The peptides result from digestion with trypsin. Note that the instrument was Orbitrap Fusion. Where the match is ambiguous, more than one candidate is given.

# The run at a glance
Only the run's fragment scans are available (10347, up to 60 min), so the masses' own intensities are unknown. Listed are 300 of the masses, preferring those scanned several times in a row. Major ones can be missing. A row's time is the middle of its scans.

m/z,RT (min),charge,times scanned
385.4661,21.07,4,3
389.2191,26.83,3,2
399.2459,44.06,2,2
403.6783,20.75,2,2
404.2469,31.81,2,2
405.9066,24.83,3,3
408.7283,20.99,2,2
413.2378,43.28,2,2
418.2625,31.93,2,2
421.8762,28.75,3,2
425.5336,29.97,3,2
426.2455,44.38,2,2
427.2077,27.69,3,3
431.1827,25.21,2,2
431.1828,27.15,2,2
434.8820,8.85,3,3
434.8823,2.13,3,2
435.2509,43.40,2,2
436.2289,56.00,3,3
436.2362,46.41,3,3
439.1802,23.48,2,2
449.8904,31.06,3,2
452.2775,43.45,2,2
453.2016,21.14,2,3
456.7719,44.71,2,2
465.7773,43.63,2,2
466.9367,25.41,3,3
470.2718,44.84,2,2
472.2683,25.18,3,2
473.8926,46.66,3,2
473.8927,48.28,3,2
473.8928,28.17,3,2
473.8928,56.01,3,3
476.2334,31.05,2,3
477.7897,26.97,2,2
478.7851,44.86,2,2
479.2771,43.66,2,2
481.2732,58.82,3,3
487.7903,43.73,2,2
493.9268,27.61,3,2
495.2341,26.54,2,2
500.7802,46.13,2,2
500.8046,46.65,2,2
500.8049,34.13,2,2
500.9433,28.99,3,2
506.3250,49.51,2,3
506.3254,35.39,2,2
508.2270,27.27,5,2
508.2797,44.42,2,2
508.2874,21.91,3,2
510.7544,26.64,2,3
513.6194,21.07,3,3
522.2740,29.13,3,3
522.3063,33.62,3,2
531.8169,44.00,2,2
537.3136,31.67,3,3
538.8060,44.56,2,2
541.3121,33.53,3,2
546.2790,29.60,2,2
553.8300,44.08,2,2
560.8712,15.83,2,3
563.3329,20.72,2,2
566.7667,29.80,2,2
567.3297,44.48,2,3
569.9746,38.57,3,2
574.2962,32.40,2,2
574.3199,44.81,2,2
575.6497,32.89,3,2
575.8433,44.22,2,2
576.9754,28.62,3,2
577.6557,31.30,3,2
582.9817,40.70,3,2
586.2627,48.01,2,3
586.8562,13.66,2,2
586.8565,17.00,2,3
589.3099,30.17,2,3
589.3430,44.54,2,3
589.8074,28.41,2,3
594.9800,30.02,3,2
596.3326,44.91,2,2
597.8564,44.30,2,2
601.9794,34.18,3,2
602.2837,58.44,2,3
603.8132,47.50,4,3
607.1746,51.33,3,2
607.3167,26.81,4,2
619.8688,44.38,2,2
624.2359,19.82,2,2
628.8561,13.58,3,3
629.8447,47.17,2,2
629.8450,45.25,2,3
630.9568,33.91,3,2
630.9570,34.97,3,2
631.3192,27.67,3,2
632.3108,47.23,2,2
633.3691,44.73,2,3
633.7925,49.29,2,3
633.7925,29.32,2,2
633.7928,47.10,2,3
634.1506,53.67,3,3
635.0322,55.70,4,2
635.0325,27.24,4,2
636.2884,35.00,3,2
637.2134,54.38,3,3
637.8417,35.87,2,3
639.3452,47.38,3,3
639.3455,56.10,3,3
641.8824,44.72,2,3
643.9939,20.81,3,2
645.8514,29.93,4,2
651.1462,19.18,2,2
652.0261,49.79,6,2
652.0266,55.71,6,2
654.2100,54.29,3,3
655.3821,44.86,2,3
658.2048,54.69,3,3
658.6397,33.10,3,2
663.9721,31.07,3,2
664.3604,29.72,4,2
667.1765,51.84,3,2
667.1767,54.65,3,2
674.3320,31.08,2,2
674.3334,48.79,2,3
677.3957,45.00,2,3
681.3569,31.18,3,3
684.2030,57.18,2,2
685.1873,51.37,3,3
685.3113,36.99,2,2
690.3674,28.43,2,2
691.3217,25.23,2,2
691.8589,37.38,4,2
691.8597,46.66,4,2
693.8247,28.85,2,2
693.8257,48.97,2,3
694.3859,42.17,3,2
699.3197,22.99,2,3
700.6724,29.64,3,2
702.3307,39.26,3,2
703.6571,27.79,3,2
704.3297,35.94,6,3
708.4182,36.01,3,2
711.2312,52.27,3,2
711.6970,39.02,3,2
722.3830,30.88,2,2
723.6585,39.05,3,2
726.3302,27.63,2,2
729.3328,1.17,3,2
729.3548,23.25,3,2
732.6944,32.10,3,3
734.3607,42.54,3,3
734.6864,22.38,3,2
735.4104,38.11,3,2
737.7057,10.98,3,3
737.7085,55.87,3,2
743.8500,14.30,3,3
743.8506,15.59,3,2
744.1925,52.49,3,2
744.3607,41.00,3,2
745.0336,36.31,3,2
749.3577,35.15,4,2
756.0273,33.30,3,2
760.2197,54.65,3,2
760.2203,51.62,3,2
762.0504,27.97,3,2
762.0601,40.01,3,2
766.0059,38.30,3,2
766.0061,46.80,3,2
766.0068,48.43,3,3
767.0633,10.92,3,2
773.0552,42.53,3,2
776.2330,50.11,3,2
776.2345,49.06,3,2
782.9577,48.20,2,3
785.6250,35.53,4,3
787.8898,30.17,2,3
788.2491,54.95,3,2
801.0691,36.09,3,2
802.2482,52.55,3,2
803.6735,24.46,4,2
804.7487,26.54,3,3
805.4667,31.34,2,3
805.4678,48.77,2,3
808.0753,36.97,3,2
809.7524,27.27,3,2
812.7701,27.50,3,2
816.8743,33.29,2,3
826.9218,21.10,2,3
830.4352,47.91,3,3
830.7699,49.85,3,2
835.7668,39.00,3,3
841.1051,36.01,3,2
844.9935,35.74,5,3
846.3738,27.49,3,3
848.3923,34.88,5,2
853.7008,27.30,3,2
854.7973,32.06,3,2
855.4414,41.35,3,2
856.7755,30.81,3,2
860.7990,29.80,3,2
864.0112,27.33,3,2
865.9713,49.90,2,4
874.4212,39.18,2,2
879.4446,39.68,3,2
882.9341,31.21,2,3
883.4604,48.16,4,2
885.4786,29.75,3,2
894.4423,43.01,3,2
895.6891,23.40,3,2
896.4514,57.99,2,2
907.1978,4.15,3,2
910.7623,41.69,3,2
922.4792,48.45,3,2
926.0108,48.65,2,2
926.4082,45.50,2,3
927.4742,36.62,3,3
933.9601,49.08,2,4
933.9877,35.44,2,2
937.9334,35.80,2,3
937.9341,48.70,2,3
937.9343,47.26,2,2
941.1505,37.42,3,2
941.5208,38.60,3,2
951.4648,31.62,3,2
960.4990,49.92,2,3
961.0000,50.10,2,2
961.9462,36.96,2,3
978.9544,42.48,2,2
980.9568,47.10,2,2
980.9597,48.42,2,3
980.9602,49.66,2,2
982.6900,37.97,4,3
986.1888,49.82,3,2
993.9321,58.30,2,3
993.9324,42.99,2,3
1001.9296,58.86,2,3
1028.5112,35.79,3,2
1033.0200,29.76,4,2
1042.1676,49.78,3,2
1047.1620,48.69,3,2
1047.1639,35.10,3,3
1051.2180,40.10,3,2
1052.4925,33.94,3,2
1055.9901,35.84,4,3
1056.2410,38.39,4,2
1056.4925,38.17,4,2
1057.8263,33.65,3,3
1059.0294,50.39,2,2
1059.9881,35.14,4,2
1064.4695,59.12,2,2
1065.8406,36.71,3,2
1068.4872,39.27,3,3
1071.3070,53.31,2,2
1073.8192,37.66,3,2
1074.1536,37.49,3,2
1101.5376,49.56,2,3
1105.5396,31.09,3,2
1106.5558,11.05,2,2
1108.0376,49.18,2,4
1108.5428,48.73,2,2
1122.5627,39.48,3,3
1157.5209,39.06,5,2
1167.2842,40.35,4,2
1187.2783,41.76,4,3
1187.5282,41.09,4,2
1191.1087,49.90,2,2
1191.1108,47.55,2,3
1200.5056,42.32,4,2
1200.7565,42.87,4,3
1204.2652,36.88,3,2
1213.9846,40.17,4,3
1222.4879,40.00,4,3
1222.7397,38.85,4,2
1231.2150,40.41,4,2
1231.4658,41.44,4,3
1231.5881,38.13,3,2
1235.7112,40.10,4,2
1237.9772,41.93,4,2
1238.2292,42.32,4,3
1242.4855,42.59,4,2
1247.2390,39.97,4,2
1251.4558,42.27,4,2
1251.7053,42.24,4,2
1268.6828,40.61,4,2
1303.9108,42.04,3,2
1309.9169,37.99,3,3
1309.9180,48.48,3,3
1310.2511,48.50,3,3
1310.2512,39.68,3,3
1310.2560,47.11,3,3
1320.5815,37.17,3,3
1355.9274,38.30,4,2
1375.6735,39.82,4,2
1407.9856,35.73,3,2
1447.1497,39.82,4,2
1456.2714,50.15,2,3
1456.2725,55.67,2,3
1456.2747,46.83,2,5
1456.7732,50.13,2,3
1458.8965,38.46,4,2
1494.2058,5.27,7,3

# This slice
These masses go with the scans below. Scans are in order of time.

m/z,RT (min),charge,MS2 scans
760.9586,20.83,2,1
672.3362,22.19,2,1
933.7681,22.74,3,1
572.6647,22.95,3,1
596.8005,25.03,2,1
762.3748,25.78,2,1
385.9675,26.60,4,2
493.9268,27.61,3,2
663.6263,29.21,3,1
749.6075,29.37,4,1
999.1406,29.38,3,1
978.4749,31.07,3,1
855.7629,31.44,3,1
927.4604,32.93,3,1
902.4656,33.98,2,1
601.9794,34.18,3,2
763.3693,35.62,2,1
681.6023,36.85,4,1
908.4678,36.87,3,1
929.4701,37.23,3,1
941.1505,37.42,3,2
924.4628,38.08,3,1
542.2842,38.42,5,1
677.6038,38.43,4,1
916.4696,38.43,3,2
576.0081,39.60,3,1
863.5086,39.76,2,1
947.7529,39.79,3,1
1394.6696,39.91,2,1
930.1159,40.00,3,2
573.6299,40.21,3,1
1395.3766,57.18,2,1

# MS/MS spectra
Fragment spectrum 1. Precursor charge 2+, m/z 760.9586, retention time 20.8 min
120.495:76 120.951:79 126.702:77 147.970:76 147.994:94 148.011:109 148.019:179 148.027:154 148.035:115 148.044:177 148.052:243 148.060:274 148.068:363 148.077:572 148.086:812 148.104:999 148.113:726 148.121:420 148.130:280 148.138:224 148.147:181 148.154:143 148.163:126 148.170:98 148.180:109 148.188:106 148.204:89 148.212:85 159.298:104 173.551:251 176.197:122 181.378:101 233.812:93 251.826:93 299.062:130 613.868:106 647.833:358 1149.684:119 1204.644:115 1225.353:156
First choice: no peptide assigned

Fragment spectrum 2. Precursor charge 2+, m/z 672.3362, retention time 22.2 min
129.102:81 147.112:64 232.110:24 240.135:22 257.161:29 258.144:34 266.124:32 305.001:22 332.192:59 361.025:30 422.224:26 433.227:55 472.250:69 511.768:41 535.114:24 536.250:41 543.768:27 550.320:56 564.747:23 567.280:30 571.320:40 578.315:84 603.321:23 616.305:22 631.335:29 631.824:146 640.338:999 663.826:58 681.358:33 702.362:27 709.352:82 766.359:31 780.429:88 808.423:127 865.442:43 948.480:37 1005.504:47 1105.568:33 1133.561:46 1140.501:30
First choice: RHQGVMVGM[+15.9949]GQK
How sure: very high
Other possibilities: none found
Fragment ions:
129.102 y1-H2O+
147.112 y1+
257.161 y2-H2O+
258.144 y2-NH3+
332.192 y3+
422.224 b3+
433.227 b8++
472.250 y5-CH4SO+
536.250 y5+
550.320 a5+
571.320 y6-CH4SO+
578.315 b5+
640.338 precursor-CH4SO++
663.826 precursor-NH3++
681.358 a6+
702.362 y7-CH4SO+
709.352 b6+
766.359 y7+
780.429 a7+
808.423 b7+
865.442 b8+
948.480 b9-CH4SO+
1005.504 b10-CH4SO+
1133.561 b11-CH4SO+

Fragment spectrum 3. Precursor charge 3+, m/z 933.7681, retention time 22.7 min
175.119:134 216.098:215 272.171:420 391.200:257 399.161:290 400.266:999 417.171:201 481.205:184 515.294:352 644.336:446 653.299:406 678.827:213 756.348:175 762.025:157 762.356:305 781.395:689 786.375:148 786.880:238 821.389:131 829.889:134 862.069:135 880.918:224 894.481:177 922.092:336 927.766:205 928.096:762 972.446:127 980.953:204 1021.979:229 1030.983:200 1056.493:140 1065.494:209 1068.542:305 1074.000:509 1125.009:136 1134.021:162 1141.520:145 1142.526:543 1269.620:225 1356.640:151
First choice: TNNSVHSVSNTSSQSSNSSIHEDKPR
How sure: very high
Other possibilities: none found
Fragment ions:
175.119 y1+
216.098 b2+
272.171 y2+
391.200 y6++
399.161 b4-H2O+
400.266 y3+
417.171 b4+
515.294 y4+
644.336 y5+
653.299 b6+
678.827 y12++
781.395 y6+
786.375 y14++
786.880 y14++ M+1
821.389 b8-H2O+
829.889 y15++
862.069 y24+++
894.481 y7+
927.766 precursor-H2O+++
928.096 precursor-NH3+++
972.446 y18-NH3++
980.953 y18++
1021.979 y19-NH3++
1065.494 y20-NH3++
1068.542 y9+
1074.000 y20++
1141.520 b11+
1142.526 y21++
1269.620 y11+
1356.640 y12+

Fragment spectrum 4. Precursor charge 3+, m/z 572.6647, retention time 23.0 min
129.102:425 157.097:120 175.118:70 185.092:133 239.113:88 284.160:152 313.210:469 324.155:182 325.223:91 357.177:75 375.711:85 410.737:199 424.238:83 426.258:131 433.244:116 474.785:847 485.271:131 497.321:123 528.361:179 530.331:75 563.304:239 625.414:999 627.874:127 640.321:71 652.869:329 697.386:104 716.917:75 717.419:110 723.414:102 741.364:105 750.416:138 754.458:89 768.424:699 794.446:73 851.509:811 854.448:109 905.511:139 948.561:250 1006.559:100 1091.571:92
First choice: SPVKPTSAPPEPPKRK
How sure: very high
Other possibilities: none found
Fragment ions:
129.102 y1-H2O+
157.097 a2+
185.092 b2+
284.160 b3+
313.210 y5++
324.155 int(PPE)
325.223 int(PVK)
357.177 int(PTSA)
375.711 b8-H2O++
424.238 b9-H2O++
426.258 y7++
433.244 b9++
474.785 y8++
528.361 y4+
625.414 y5+
652.869 y12++
697.386 b7+
716.917 y13++
717.419 y13++ M+1
750.416 b8-H2O+
754.458 y6+
768.424 b8+
851.509 y7+
948.561 y8+
1091.571 b11+

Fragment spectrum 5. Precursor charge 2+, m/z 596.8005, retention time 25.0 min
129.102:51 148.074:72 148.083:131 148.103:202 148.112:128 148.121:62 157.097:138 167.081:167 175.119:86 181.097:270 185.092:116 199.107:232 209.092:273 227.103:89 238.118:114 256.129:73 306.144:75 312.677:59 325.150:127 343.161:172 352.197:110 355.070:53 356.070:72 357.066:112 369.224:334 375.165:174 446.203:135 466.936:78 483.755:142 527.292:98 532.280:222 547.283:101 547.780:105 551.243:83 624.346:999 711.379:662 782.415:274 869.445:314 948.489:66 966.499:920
First choice: EPPSASPSAPPR
How sure: very high
Other possibilities: none found
Fragment ions:
157.097 int(PS-CO)
167.081 int(PS-H2O)
175.119 y1+
185.092 int(PS)
199.107 a2+
209.092 b2-H2O+
227.103 b2+
238.118 int(PSA-H2O)
256.129 int(PSA)
306.144 b3-H2O+
312.677 y6++
343.161 int(PSAS)
352.197 y3-NH3+
369.224 y3+
483.755 y10++
527.292 y5+
532.280 y11++
551.243 b6-H2O+
624.346 y6+
711.379 y7+
782.415 y8+
869.445 y9+
948.489 y10-H2O+
966.499 y10+

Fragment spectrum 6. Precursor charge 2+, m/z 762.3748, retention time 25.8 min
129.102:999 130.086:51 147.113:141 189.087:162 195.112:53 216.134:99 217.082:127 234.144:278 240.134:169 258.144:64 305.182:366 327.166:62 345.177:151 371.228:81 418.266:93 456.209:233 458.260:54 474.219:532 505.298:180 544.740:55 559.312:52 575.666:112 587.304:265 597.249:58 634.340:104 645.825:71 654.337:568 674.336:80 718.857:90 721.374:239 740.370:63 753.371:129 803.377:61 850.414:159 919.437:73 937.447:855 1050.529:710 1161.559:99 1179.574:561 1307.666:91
First choice: SEKELSESESIASK
How sure: very high
Other possibilities: none found
Fragment ions:
129.102 y1-H2O+
130.086 y1-NH3+
147.113 y1+
189.087 a2+
216.134 y2-H2O+
217.082 b2+
234.144 y2+
240.134 int(EK-H2O)
258.144 int(EK)
305.182 y3+
327.166 b3-H2O+
345.177 b3+
371.228 int(KEL)
418.266 y4+
456.209 b4-H2O+
458.260 int(KELS)
474.219 b4+
505.298 y5+
544.740 b10-H2O++
559.312 a5+
587.304 b5+
634.340 y6+
645.825 y12-NH3++
654.337 y12++
674.336 b6+
718.857 y13++
721.374 y7+
753.371 precursor-H2O++
803.377 b7+
850.414 y8+
919.437 y9-H2O+
937.447 y9+
1050.529 y10+
1161.559 y11-H2O+
1179.574 y11+
1307.666 y12+

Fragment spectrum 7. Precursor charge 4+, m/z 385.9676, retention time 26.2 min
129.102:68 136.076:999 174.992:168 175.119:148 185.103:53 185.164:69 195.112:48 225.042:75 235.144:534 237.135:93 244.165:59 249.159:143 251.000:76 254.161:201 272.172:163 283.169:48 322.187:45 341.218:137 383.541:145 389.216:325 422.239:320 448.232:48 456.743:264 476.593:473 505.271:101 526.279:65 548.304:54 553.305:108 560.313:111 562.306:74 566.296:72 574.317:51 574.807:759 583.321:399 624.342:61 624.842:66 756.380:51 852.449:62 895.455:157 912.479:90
First choice: IYVPRPSYHRPR
How sure: very high
Other possibilities: none found
Fragment ions:
136.076 imm(Y)
175.119 y1+
249.159 a2+
254.161 y2-H2O+
272.172 y2+
283.169 y4++
389.216 y9+++
422.239 y10+++
448.232 y7-NH3++
456.743 y7++
476.593 y11+++
526.279 y8-NH3++
548.304 y4-NH3+
574.317 y9-H2O++
574.807 y9-NH3++
583.321 y9++
624.342 y10-NH3++
624.842 y10-NH3++ M+1
895.455 y7-NH3+
912.479 y7+

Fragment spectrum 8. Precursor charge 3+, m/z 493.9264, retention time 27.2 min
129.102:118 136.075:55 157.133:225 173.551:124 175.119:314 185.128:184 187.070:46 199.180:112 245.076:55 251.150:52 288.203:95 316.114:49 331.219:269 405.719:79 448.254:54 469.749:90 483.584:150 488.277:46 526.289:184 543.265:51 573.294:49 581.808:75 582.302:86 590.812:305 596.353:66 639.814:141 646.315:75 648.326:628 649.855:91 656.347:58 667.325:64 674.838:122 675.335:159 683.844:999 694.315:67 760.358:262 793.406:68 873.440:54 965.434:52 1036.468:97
First choice: IADELQHINDRR
How sure: very high
Other possibilities: none found
Fragment ions:
157.133 a2+
175.119 y1+
185.128 b2+
187.070 int(AD)
245.076 int(DE)
251.150 int(HI)
316.114 int(ADE)
331.219 y2+
405.719 y6++
469.749 y7++
526.289 y8++
543.265 y4-NH3+
581.808 y9-H2O++
582.302 y9-NH3++
590.812 y9++
639.814 y10-NH3++
648.326 y10++
656.347 y5-NH3+
674.838 y11-H2O++
675.335 y11-NH3++
683.844 y11++
793.406 y6-NH3+

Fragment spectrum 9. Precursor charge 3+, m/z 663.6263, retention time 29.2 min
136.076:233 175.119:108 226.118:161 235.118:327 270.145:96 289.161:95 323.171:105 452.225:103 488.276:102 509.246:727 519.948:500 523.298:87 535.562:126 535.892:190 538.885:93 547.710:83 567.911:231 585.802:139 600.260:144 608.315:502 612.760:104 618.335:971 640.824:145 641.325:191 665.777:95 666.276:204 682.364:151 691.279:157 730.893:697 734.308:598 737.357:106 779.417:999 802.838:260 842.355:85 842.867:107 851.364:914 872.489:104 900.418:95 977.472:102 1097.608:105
First choice: no reliable match

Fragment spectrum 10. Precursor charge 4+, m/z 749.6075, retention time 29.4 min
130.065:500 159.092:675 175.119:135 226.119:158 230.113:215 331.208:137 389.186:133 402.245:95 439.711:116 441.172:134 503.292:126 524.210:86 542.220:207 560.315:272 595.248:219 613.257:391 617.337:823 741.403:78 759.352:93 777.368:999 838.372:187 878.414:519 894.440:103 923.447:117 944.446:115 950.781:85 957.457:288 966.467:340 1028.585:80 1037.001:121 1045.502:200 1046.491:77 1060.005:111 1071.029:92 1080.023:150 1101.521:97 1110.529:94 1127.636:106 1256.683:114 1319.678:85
First choice: SSEHTAPQPQLRPQTEGSWTC[+57.0215]GGTAGVR
How sure: very high
Other possibilities: none found
Fragment ions:
159.092 imm(W)
175.119 y1+
226.119 int(PQ)
230.113 int(QT)
331.208 y3+
389.186 y8++
402.245 y4+
439.711 y9++
441.172 b4+
503.292 y5+
524.210 b5-H2O+
542.220 b5+
560.315 y6+
595.248 b6-H2O+
613.257 b6+
617.337 y7+
759.352 y8-H2O+
777.368 y8+
838.372 b8+
878.414 y9+
894.440 b16++
957.457 b18-H2O++
966.467 b18++
1046.491 y10-H2O+
1101.521 b20-NH3++

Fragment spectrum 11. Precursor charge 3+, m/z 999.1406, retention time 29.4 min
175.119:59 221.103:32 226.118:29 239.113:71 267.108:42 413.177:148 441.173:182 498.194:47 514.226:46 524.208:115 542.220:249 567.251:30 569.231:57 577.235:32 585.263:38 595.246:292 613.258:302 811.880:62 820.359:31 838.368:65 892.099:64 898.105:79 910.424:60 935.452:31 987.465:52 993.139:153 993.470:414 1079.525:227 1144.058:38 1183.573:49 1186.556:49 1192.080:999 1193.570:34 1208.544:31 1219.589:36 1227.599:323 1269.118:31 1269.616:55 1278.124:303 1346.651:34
The same neutral mass as scan 10, at another charge and at about the same time. The peaks in common include scan 10's b4+, b5+, b6+, b8+ and y1+.
First choice: SSEHTAPQPQLRPQTEGSWTC[+57.0215]GGTAGVR
How sure: high
Other possibilities: none found
Fragment ions:
175.119 y1+
221.103 int(HT-H2O)
226.118 int(PQ)
239.113 int(HT)
267.108 int(EH)
413.177 a4+
441.173 b4+
514.226 a5+
524.208 b5-H2O+
542.220 b5+
585.263 a6+
595.246 b6-H2O+
613.258 b6+
820.359 b8-H2O+
838.368 b8+
898.105 y25+++
910.424 y17++
993.139 precursor-H2O+++
993.470 precursor-NH3+++
1079.525 y20++
1183.573 y22-NH3++
1192.080 y22++
1208.544 y12+
1227.599 y23++
1269.118 y24-H2O++
1269.616 y24-NH3++
1278.124 y24++
1346.651 y25++

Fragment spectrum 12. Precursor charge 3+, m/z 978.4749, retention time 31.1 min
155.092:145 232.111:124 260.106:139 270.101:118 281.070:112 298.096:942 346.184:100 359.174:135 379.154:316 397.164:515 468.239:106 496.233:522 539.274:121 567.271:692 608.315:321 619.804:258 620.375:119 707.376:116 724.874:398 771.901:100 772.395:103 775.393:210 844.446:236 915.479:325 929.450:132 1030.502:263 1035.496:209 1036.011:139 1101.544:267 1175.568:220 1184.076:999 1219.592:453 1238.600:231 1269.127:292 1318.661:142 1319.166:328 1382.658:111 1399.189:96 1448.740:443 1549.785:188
First choice: HC[+57.0215]VVAPAEGGGYSVTPLHADAHVYVNGR
How sure: very high
Other possibilities: none found
Fragment ions:
232.111 int(C[+57.0215]V-CO)
260.106 int(C[+57.0215]V)
270.101 a2+
298.096 b2+
346.184 y3+
359.174 b7-H2O++
379.154 b3-H2O+
397.164 b3+
468.239 a4+
496.233 b4+
539.274 a5+
567.271 b5+
608.315 y5+
619.804 y11++
707.376 y6+
724.874 y13++
775.393 y14++
844.446 y7+
915.479 y8+
1030.502 y9+
1101.544 y10+
1175.568 y23-NH3++
1184.076 y23++
1219.592 y24++
1238.600 y11+
1269.127 y25++
1318.661 y26++
1319.166 y26++ M+1
1448.740 y13+
1549.785 y14+

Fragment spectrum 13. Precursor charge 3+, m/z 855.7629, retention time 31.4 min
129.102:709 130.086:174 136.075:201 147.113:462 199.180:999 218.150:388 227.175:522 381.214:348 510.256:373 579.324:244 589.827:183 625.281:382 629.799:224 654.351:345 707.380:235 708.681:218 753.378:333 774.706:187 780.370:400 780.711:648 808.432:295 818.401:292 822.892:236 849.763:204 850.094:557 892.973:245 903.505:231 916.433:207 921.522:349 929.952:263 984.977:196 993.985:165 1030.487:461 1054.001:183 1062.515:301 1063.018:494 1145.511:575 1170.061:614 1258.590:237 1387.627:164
First choice: LLSQHQTIKEEIDNYKDEYAK
How sure: very high
Other possibilities: none found
Fragment ions:
129.102 y1-H2O+
130.086 y1-NH3+
136.075 imm(Y)
147.113 y1+
199.180 a2+
218.150 y2+
227.175 b2+
381.214 y3+
510.256 y4+
579.324 b5+
589.827 b10++
625.281 y5+
629.799 y10++
654.351 b11++
707.380 b6+
753.378 y6+
808.432 b7+
822.892 y13++
849.763 precursor-H2O+++
850.094 precursor-NH3+++
903.505 b8-H2O+
916.433 y7+
921.522 b8+
929.952 y15++
984.977 y16-H2O++
993.985 y16++
1030.487 y8+
1054.001 y17-NH3++
1062.515 y17++
1063.018 y17++ M+1
1145.511 y9+
1170.061 y19++
1258.590 y10+
1387.627 y11+

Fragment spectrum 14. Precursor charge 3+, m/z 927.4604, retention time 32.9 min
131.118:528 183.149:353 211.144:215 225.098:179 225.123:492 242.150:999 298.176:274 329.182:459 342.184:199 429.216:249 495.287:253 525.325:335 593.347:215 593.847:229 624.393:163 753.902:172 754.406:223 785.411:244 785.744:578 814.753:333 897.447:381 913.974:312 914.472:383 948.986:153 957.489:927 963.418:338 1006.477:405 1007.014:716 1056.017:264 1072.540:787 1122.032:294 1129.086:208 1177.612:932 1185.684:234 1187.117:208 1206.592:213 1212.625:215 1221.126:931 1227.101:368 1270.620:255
First choice: LQSPIMVSGNTHYS[+79.9663]PVHEVVPRPR
How sure: moderate
Other possibilities: LQSPIMVSGNT[+79.9663]HYSPVHEVVPRPR (very low)
Fragment ions (best match):
183.149 int(PI-CO)
211.144 int(PI)
225.123 b2-NH3+
242.150 b2+
298.176 int(SPI)
329.182 b3+
342.184 int(PIM)
429.216 int(SPIM)
495.287 y8++
525.325 y4+
593.347 y10++
593.847 y10++ M+1
624.393 y5+
913.974 y16-H3PO4++
914.472 y16-H3PO4++ M+1
957.489 y17-H3PO4++
1006.477 y17++
1056.017 y18++
1072.540 y19-H3PO4++
1129.086 y20-H3PO4++
1177.612 y21-H3PO4++
1185.684 y10+
1221.126 y22-H3PO4++

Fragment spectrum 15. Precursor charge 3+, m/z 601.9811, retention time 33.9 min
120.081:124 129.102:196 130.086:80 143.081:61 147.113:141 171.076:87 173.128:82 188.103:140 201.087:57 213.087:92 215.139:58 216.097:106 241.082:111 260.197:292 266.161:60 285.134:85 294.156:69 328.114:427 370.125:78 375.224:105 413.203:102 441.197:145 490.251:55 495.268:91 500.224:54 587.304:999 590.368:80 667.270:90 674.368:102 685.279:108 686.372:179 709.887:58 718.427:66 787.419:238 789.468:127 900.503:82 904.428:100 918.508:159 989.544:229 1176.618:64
First choice: NTFHKFEITVPDDLK
How sure: very high
Other possibilities: none found
Fragment ions:
120.081 imm(F)
129.102 y1-H2O+
130.086 y1-NH3+
147.113 y1+
188.103 a2+
213.087 int(PD)
215.139 int(IT)
216.097 b2+
260.197 y2+
266.161 int(HK)
285.134 int(FH)
294.156 y5++
328.114 int(PDD)
375.224 y3+
413.203 int(TVPD)
441.197 int(PDDL)
490.251 y4+
500.224 b4+
587.304 y5+
686.372 y6+
787.419 y7+
900.503 y8+
904.428 b7+
1176.618 y10+
Probable co-eluting peptide: QEEAGSTLAEAQAMLKK [z=3] - y5+ 590.368, y6+ 718.427, y7+ 789.468, y8+ 918.508, y9+ 989.544

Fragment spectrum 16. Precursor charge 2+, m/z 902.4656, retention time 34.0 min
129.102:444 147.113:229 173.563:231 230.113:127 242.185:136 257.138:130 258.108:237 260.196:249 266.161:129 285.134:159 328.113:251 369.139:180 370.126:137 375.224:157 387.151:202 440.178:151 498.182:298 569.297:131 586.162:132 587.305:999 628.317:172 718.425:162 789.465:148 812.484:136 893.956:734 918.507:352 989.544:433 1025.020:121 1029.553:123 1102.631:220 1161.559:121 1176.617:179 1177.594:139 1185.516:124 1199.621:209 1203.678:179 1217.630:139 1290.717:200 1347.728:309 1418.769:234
The same neutral mass as scan 15, at another charge and at about the same time. Shared peaks include that scan's y1+, y2+, y3+, y5+ and y10+.
First choice: NTFHKFEITVPDDLK
How sure: high
Other possibilities: none found
Fragment ions:
129.102 y1-H2O+
147.113 y1+
242.185 y2-H2O+
260.196 y2+
328.113 int(PDD)
375.224 y3+
569.297 y5-H2O+
587.305 y5+
628.317 b5+
893.956 precursor-NH3++
1029.553 y9+
1176.617 y10+
1199.621 b10-H2O+
1217.630 b10+

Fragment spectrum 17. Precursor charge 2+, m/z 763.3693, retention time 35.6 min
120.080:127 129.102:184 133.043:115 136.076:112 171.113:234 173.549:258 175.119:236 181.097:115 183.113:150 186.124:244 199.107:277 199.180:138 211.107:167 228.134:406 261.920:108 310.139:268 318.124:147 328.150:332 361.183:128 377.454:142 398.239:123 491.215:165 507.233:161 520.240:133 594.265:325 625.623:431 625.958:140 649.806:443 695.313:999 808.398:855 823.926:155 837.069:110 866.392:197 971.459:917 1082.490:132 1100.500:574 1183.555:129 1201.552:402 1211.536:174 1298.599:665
First choice: LNPTEYLTSTAC[+57.0215]R
How sure: very high
Other possibilities: none found
Fragment ions:
133.043 imm(C(cam))
136.076 imm(Y)
171.113 int(PT-CO)
175.119 y1+
181.097 int(PT-H2O)
199.107 int(PT)
211.107 b2-NH3+
228.134 b2+
310.139 int(PTE-H2O)
318.124 y2-NH3+
328.150 int(PTE)
491.215 int(PTEY)
507.233 y4+
594.265 y5+
649.806 y11++
695.313 y6+
808.398 y7+
971.459 y8+
1082.490 y9-H2O+
1100.500 y9+
1201.552 y10+
1298.599 y11+

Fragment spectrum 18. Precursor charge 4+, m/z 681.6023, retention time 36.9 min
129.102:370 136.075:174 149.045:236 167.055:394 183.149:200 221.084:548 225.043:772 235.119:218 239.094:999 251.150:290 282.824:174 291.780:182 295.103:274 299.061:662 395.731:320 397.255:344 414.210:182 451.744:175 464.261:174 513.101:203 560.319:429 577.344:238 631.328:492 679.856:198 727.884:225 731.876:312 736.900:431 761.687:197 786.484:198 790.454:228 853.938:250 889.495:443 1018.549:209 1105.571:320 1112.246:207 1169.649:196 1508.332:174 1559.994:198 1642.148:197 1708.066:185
First choice: KTPHLVNLNEDPLM[+15.9949]SECLLYHIK
How sure: very high
Other possibilities: none found
Fragment ions:
129.102 y1-H2O+
136.075 imm(Y)
395.731 b7++
397.255 y3+
414.210 int(LYH)
464.261 b4+
560.319 y4+
577.344 b5+
631.328 b11++
679.856 b12++
727.884 b13-NH3++
731.876 y12++
786.484 y6+
790.454 b7+
889.495 y7+
1105.571 y9+

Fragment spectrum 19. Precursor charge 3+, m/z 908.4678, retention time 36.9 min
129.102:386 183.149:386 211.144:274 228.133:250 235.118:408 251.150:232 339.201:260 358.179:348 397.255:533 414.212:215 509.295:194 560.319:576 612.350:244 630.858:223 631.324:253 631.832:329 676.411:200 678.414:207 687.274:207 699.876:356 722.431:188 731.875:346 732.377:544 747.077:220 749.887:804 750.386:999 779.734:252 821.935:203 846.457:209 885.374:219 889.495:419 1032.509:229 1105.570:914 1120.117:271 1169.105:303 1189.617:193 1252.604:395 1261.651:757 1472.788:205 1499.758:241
The same neutral mass as scan 18, at another charge and at about the same time. Shared peaks include scan 18's b11++, y3+, y4+, y7+, y9+ and y12++.
First choice: KTPHLVNLNEDPLM[+15.9949]SECLLYHIK
How sure: high
Other possibilities: none found
Fragment ions:
129.102 y1-H2O+
358.179 int(PLM[+15.9949])
397.255 y3+
414.212 int(LYH)
509.295 b9++
560.319 y4+
631.324 b11++
676.411 b6+
699.876 y12-CH4SO++
731.875 y12++
732.377 y12++ M+1
889.495 y7+
1105.570 y9+
1252.604 y10+
1261.651 b11+

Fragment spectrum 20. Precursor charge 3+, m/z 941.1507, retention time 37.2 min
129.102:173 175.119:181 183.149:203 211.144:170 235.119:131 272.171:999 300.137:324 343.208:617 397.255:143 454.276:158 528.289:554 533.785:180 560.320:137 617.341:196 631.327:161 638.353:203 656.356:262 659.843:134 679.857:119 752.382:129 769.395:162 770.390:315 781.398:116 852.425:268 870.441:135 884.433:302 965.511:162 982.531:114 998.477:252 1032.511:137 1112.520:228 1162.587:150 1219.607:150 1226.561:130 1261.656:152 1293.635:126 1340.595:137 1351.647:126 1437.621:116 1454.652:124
First choice: KTPHLVNLNEDPLMSEC[+57.0215]LLYH[+57.0215]IK
How sure: very low
Other possibilities: KTPH[+57.0215]LVNLNEDPLMSEC[+57.0215]LLYHIK (very low)
Fragment ions (best match):
129.102 y1-H2O+
454.276 y3+
560.320 b5-NH3+
617.341 y4+
631.327 b11++
679.857 b12++
1219.607 y9+
1261.656 b11+

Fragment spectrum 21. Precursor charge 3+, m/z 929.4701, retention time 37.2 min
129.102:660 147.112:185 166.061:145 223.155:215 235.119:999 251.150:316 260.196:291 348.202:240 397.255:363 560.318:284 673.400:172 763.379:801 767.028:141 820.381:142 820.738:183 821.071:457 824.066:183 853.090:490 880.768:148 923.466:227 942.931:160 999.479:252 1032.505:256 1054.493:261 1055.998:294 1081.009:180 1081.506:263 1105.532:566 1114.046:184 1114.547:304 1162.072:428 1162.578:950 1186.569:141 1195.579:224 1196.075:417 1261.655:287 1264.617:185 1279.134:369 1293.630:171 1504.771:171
First choice: unidentified

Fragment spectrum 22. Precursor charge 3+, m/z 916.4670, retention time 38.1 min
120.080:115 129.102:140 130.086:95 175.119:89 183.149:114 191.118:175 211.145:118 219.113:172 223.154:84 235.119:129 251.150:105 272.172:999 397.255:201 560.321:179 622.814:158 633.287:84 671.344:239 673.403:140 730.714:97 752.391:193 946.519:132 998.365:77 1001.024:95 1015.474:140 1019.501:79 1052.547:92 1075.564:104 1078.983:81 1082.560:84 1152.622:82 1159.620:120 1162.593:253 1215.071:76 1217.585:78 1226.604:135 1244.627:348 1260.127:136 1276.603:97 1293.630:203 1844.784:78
First choice: KTPHLVNLN[-17.0265]EDPLMSEC[+57.0215]LLYHIK
How sure: very low
Other possibilities: KTPHLVN[-17.0265]LNEDPLMSEC[+57.0215]LLYHIK (very low)
Fragment ions (best match):
129.102 y1-H2O+
130.086 y1-NH3+
183.149 int(PL-CO)
211.145 int(PL)
223.154 int(HL-CO)
235.119 int(PH)
251.150 int(HL)
397.255 y3+
560.321 y4+
622.814 b11++
671.344 b12++
673.403 y5+
752.391 y12++
946.519 y7+
1075.564 y8+
1162.593 y9+
1226.604 b11-H2O+
1244.627 b11+
1276.603 y10-NH3+
1293.630 y10+

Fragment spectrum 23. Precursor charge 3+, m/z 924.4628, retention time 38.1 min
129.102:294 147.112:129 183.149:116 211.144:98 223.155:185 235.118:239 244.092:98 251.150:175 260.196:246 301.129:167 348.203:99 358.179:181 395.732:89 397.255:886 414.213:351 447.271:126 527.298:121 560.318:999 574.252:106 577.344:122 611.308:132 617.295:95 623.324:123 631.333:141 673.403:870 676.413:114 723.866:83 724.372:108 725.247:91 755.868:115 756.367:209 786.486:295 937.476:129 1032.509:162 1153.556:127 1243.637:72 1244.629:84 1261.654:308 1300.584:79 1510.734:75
Relative to scan 19, this peptide measures about 47.99 Da heavier. Recurring here: that scan's b6+, b11+, b11++, y3+ and y4+. Shifted by that mass, divided by the ion's charge: that scan's y7+ to 937.476, y9+ to 1153.556, y10+ to 1300.584, y12++ to 755.868.
First choice: KTPHLVNLNEDPLM[+15.9949]SEC[+47.9847]LLYHIK
How sure: high
Other possibilities: none found
Fragment ions:
129.102 y1-H2O+
147.112 y1+
183.149 int(PL-CO)
211.144 int(PL)
223.155 int(HL-CO)
235.118 int(PH)
244.092 int(NE)
251.150 int(HL)
260.196 y2+
301.129 int(YH)
348.203 int(PHL)
358.179 int(PLM[+15.9949])
395.732 b7++
397.255 y3+
414.213 int(LYH)
447.271 int(PHLV)
527.298 int(LLYH)
560.318 y4+
574.252 int(PLM[+15.9949]SE)
577.344 b5+
631.333 b11++
673.403 y5+
676.413 b6+
723.866 y12-CH4SO++
724.372 y12-CH4SO++ M+1
725.247 int(PLM[+15.9949]SEC[+47.9847])
755.868 y12++
756.367 y12++ M+1
786.486 y6+
937.476 y7+
1153.556 y9+
1243.637 b11-H2O+
1244.629 b11-NH3+
1261.654 b11+
1300.584 y10+
1510.734 y12+

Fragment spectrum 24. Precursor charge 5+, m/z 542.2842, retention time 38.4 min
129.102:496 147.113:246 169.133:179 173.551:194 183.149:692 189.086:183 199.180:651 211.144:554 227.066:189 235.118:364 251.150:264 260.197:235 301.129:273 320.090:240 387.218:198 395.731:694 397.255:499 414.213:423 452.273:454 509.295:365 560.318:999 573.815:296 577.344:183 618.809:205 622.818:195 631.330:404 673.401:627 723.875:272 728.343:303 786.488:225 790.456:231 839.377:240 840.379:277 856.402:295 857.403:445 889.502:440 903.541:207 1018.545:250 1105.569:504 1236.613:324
Compared with scan 18, this peptide measures about 16.00 Da lighter. The peaks in common include that scan's b7+, b7++, b11++, y3+, y4+, y6+, y7+ and y9+. Moved by the same mass, divided by the ion's charge: scan 18's y12++ to 723.875.
First choice: KTPHLVNLNEDPLMSECLLYHIK
How sure: very high
Other possibilities: none found
Fragment ions:
129.102 y1-H2O+
147.113 y1+
183.149 int(PL-CO)
211.144 int(PL)
235.118 int(PH)
251.150 int(HL)
260.197 y2+
301.129 int(YH)
320.090 int(SEC)
387.218 b7-NH3++
395.731 b7++
397.255 y3+
414.213 int(LYH)
452.273 b8++
509.295 b9++
560.318 y4+
573.815 b10++
577.344 b5+
618.809 y10++
622.818 b11-NH3++
631.330 b11++
673.401 y5+
723.875 y12++
786.488 y6+
790.456 b7+
889.502 y7+
903.541 b8+
1018.545 y8+
1105.569 y9+
1236.613 y10+

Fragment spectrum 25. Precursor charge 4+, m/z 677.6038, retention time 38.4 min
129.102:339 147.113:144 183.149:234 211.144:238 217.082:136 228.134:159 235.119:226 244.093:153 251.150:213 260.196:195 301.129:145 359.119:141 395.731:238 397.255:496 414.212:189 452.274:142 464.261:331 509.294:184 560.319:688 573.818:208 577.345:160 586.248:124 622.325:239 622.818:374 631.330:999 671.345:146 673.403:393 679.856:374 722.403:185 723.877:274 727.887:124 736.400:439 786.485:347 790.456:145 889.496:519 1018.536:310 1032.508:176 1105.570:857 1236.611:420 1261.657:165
Same neutral mass as scan 24, in a different charge state and at about the same time. Shared peaks include that scan's y4+, y5+, y6+, y7+, y8+, y9+, y10+ and y12++.
First choice: KTPHLVNLNEDPLMSECLLYHIK
How sure: very high
Other possibilities: none found
Fragment ions:
129.102 y1-H2O+
147.113 y1+
183.149 int(PL-CO)
211.144 int(PL)
217.082 int(SE)
228.134 int(NL)
235.119 int(PH)
244.093 int(NE)
251.150 int(HL)
260.196 y2+
301.129 int(YH)
359.119 int(NED)
395.731 b7++
397.255 y3+
414.212 int(LYH)
452.274 b8++
464.261 b4+
509.294 b9++
560.319 y4+
573.818 b10++
577.345 b5+
622.325 b11-H2O++
622.818 b11-NH3++
631.330 b11++
671.345 b12-NH3++
673.403 y5+
679.856 b12++
723.877 y12++
727.887 b13-NH3++
736.400 b13++
786.485 y6+
790.456 b7+
889.496 y7+
1018.536 y8+
1105.570 y9+
1236.611 y10+
1261.657 b11+

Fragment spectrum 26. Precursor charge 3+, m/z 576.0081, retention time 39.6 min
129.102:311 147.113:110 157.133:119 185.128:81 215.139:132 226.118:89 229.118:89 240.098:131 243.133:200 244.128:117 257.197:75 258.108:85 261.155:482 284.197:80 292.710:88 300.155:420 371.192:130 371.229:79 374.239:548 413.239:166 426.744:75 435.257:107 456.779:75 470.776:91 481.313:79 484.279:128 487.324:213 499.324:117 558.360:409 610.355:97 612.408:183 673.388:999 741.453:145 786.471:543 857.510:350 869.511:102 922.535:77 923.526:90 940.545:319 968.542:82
First choice: KKLEIEQALDAILNK
How sure: very high
Other possibilities: none found
Fragment ions:
129.102 b2++
147.113 y1+
157.133 int(AL-CO)
185.128 int(AL)
215.139 int(LE-CO)
229.118 int(LD)
240.098 int(EQ-H2O)
243.133 int(LE)
244.128 y2-NH3+
257.197 b2+
258.108 int(EQ)
261.155 y2+
300.155 int(ALD)
371.192 int(IEQ)
371.229 b6++
374.239 y3+
413.239 int(LDAI)
426.744 b7-NH3++
435.257 b7++
470.776 b8++
481.313 b4-H2O+
484.279 y9-H2O++
487.324 y4+
499.324 b4+
558.360 y5+
612.408 b5+
673.388 y6+
741.453 b6+
786.471 y7+
857.510 y8+
869.511 b7+
922.535 b8-H2O+
923.526 b8-NH3+
940.545 b8+
968.542 y9-NH3+

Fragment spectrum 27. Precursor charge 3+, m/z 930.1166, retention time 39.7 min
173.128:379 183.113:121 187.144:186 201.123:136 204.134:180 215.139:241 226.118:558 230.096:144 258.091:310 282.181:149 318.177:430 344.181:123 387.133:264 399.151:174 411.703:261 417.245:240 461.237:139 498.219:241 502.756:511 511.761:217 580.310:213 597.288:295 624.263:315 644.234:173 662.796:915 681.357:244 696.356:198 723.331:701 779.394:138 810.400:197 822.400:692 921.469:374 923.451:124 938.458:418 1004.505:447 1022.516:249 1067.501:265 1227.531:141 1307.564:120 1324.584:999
First choice: SIPQPDGEVVVTLEPC[+57.0215]EGAETYVNGK
How sure: very high
Other possibilities: none found
Fragment ions:
173.128 a2+
183.113 b2-H2O+
187.144 int(TL-CO)
201.123 b2+
204.134 y2+
215.139 int(TL)
226.118 int(PQ)
230.096 int(PC[+57.0215]-CO)
258.091 int(PC[+57.0215])
318.177 y3+
344.181 int(TLE)
387.133 int(EPC[+57.0215])
399.151 int(PDGE)
417.245 y4+
498.219 int(PDGEV)
580.310 y5+
597.288 int(PDGEVV)
624.263 int(PQPDGE)
644.234 int(PC[+57.0215]EGAE)
662.796 y12++
681.357 y6+
810.400 y7+
923.451 b9+
938.458 y9+
1004.505 b10-H2O+
1022.516 b10+
1067.501 y10+
1227.531 y11+
1307.564 y12-NH3+
1324.584 y12+

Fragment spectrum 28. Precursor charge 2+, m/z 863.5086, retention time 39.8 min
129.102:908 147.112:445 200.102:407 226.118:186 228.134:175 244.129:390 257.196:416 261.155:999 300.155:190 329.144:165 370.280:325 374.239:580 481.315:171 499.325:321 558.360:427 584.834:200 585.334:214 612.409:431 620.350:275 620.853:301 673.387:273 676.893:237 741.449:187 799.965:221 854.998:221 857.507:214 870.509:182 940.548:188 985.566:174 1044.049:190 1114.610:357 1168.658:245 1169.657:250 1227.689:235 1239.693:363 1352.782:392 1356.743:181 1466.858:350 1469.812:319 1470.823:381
The same neutral mass as scan 26, at another charge and at about the same time. Recurring here: that scan's b6+, b8+, y1+, y2+, y3+, y5+, y6+ and y8+.
First choice: KKLEIEQALDAILNK
How sure: very high
Other possibilities: none found
Fragment ions:
129.102 y1-H2O+
147.112 y1+
200.102 int(QA)
228.134 int(LN)
244.129 y2-NH3+
257.196 b2+
261.155 y2+
300.155 int(ALD)
329.144 int(EQA)
370.280 b3+
374.239 y3+
481.315 b4-H2O+
499.325 b4+
558.360 y5+
584.834 b10++
585.334 b10++ M+1
612.409 b5+
620.350 b11++
620.853 b11++ M+1
673.387 y6+
676.893 b12++
741.449 b6+
854.998 precursor-NH3++
857.507 y8+
940.548 b8+
985.566 y9+
1114.610 y10+
1168.658 b10+
1169.657 b10+ M+1
1227.689 y11+
1239.693 b11+
1352.782 b12+
1356.743 y12+
1469.812 y13+
1470.823 y13+ M+1

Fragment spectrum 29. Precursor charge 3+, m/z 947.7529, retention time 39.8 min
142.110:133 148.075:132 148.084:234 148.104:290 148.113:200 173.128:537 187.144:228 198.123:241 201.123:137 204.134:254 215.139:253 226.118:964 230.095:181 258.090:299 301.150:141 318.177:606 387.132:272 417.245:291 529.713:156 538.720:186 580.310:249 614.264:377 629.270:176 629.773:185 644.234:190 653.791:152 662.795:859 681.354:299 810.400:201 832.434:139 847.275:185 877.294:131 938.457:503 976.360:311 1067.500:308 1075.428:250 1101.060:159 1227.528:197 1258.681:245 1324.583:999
Against scan 27, this peptide measures about 52.91 Da heavier. The peaks in common include scan 27's y5+, y6+, y7+, y9+, y10+, y11+, y12+ and y12++. Moved by the same mass: that scan's b9+ to 976.360, b10+ to 1075.428.
First choice: SIPQPDGEVVVTLEPC[+57.0215]EGAETYVNGK with an iron(III) ion in place of three protons (+52.911 Da) (unlocalised)
How sure: high
Other possibilities: none found
Fragment ions:
173.128 a2+
187.144 int(TL-CO)
198.123 int(PQ-CO)
201.123 b2+
204.134 y2+
215.139 int(TL)
226.118 int(PQ)
230.095 int(PC[+57.0215]-CO)
258.090 int(PC[+57.0215])
301.150 y3-NH3+
318.177 y3+
387.132 int(EPC[+57.0215])
417.245 y4+
580.310 y5+
614.264 y11++
644.234 int(PC[+57.0215]EGAE)
653.791 y12-H2O++
662.795 y12++
681.354 y6+
810.400 y7+
877.294 b8+
938.457 y9+
976.360 b9+
1067.500 y10+
1075.428 b10+
1227.528 y11+
1324.583 y12+

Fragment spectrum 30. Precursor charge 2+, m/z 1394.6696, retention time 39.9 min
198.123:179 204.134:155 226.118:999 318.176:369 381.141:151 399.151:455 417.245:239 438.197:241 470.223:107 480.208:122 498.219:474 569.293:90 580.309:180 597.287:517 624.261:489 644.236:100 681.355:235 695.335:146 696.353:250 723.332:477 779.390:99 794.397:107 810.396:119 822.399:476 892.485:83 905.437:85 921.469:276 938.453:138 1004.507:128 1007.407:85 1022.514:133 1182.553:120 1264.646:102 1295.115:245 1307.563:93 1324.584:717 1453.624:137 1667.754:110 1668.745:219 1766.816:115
The same neutral mass as scan 27, at another charge and at about the same time. The peaks in common include scan 27's y2+, y3+, y4+, y5+, y6+, y7+, y9+ and y12+.
First choice: SIPQPDGEVVVTLEPC[+57.0215]EGAETYVNGK
How sure: high
Other possibilities: none found
Fragment ions:
204.134 y2+
318.176 y3+
399.151 int(PDGE)
417.245 y4+
438.197 int(PQPD)
498.219 int(PDGEV)
580.309 y5+
597.287 int(PDGEVV)
624.261 int(PQPDGE)
644.236 int(PC[+57.0215]EGAE)
681.355 y6+
695.335 b7+
810.396 y7+
905.437 b9-H2O+
938.453 y9+
1004.507 b10-H2O+
1022.514 b10+
1307.563 y12-NH3+
1324.584 y12+
1453.624 y13+
1667.754 y15+
1668.745 y15+ M+1
1766.816 y16+

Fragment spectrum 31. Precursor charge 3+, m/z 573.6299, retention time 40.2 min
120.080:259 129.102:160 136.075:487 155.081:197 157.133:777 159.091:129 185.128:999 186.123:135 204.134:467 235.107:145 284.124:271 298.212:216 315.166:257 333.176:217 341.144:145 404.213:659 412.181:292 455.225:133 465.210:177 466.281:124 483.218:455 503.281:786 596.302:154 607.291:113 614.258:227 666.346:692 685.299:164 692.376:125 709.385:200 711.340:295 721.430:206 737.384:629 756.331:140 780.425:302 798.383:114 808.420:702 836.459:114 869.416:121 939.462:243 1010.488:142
First choice: ALLPGEGAAMAAYVAEGK
How sure: very high
Other possibilities: none found
Fragment ions:
129.102 y1-H2O+
136.075 imm(Y)
155.081 int(PG)
157.133 a2+
185.128 b2+
186.123 y2-H2O+
204.134 y2+
235.107 int(AY)
284.124 int(PGE)
298.212 b3+
315.166 y3-H2O+
333.176 y3+
341.144 int(PGEG)
404.213 y4+
412.181 int(PGEGA)
483.218 int(PGEGAA)
503.281 y5+
666.346 y6+
709.385 b8+
711.340 y15++
737.384 y7+
780.425 b9+
808.420 y8+
939.462 y9+
1010.488 y10+

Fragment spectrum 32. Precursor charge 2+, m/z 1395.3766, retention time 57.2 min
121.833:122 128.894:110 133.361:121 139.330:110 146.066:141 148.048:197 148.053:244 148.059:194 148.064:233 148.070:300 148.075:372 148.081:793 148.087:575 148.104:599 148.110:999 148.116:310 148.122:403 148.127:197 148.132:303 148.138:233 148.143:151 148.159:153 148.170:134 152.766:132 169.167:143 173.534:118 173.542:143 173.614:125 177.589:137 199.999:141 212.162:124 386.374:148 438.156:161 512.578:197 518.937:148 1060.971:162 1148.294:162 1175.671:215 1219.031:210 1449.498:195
First choice: no peptide assigned

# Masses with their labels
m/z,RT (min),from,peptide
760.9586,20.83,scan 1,unknown
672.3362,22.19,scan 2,RHQGVMVGM[+15.9949]GQK
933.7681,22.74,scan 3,TNNSVHSVSNTSSQSSNSSIHEDKPR
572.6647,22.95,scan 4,SPVKPTSAPPEPPKRK
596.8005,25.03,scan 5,EPPSASPSAPPR
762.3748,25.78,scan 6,SEKELSESESIASK
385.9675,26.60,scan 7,IYVPRPSYHRPR
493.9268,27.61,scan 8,IADELQHINDRR
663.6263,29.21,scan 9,unknown
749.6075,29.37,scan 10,SSEHTAPQPQLRPQTEGSWTC[+57.0215]GGTAGVR
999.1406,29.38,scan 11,SSEHTAPQPQLRPQTEGSWTC[+57.0215]GGTAGVR
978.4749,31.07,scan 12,HC[+57.0215]VVAPAEGGGYSVTPLHADAHVYVNGR
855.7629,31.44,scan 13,LLSQHQTIKEEIDNYKDEYAK
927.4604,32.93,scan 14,LQSPIMVSGNTHYS[+79.9663]PVHEVVPRPR (site uncertain)
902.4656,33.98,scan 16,NTFHKFEITVPDDLK
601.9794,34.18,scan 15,NTFHKFEITVPDDLK
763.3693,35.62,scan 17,LNPTEYLTSTAC[+57.0215]R
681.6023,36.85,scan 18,KTPHLVNLNEDPLM[+15.9949]SECLLYHIK
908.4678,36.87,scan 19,KTPHLVNLNEDPLM[+15.9949]SECLLYHIK
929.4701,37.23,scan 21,unknown
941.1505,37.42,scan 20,KTPHLVNLNEDPLMSEC[+57.0215]LLYH[+57.0215]IK (only a guess)
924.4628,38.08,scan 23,KTPHLVNLNEDPLM[+15.9949]SEC[+47.9847]LLYHIK
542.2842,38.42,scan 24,KTPHLVNLNEDPLMSECLLYHIK
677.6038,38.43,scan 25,KTPHLVNLNEDPLMSECLLYHIK
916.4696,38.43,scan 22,KTPHLVNLN[-17.0265]EDPLMSEC[+57.0215]LLYHIK (only a guess)
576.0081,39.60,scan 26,KKLEIEQALDAILNK
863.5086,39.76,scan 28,KKLEIEQALDAILNK
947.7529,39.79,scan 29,SIPQPDGEVVVTLEPC[+57.0215]EGAETYVNGK + an iron(III) ion in place of three protons (+52.911 Da) (site open)
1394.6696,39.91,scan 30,SIPQPDGEVVVTLEPC[+57.0215]EGAETYVNGK
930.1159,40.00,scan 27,SIPQPDGEVVVTLEPC[+57.0215]EGAETYVNGK
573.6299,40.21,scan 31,ALLPGEGAAMAAYVAEGK
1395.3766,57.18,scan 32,unknown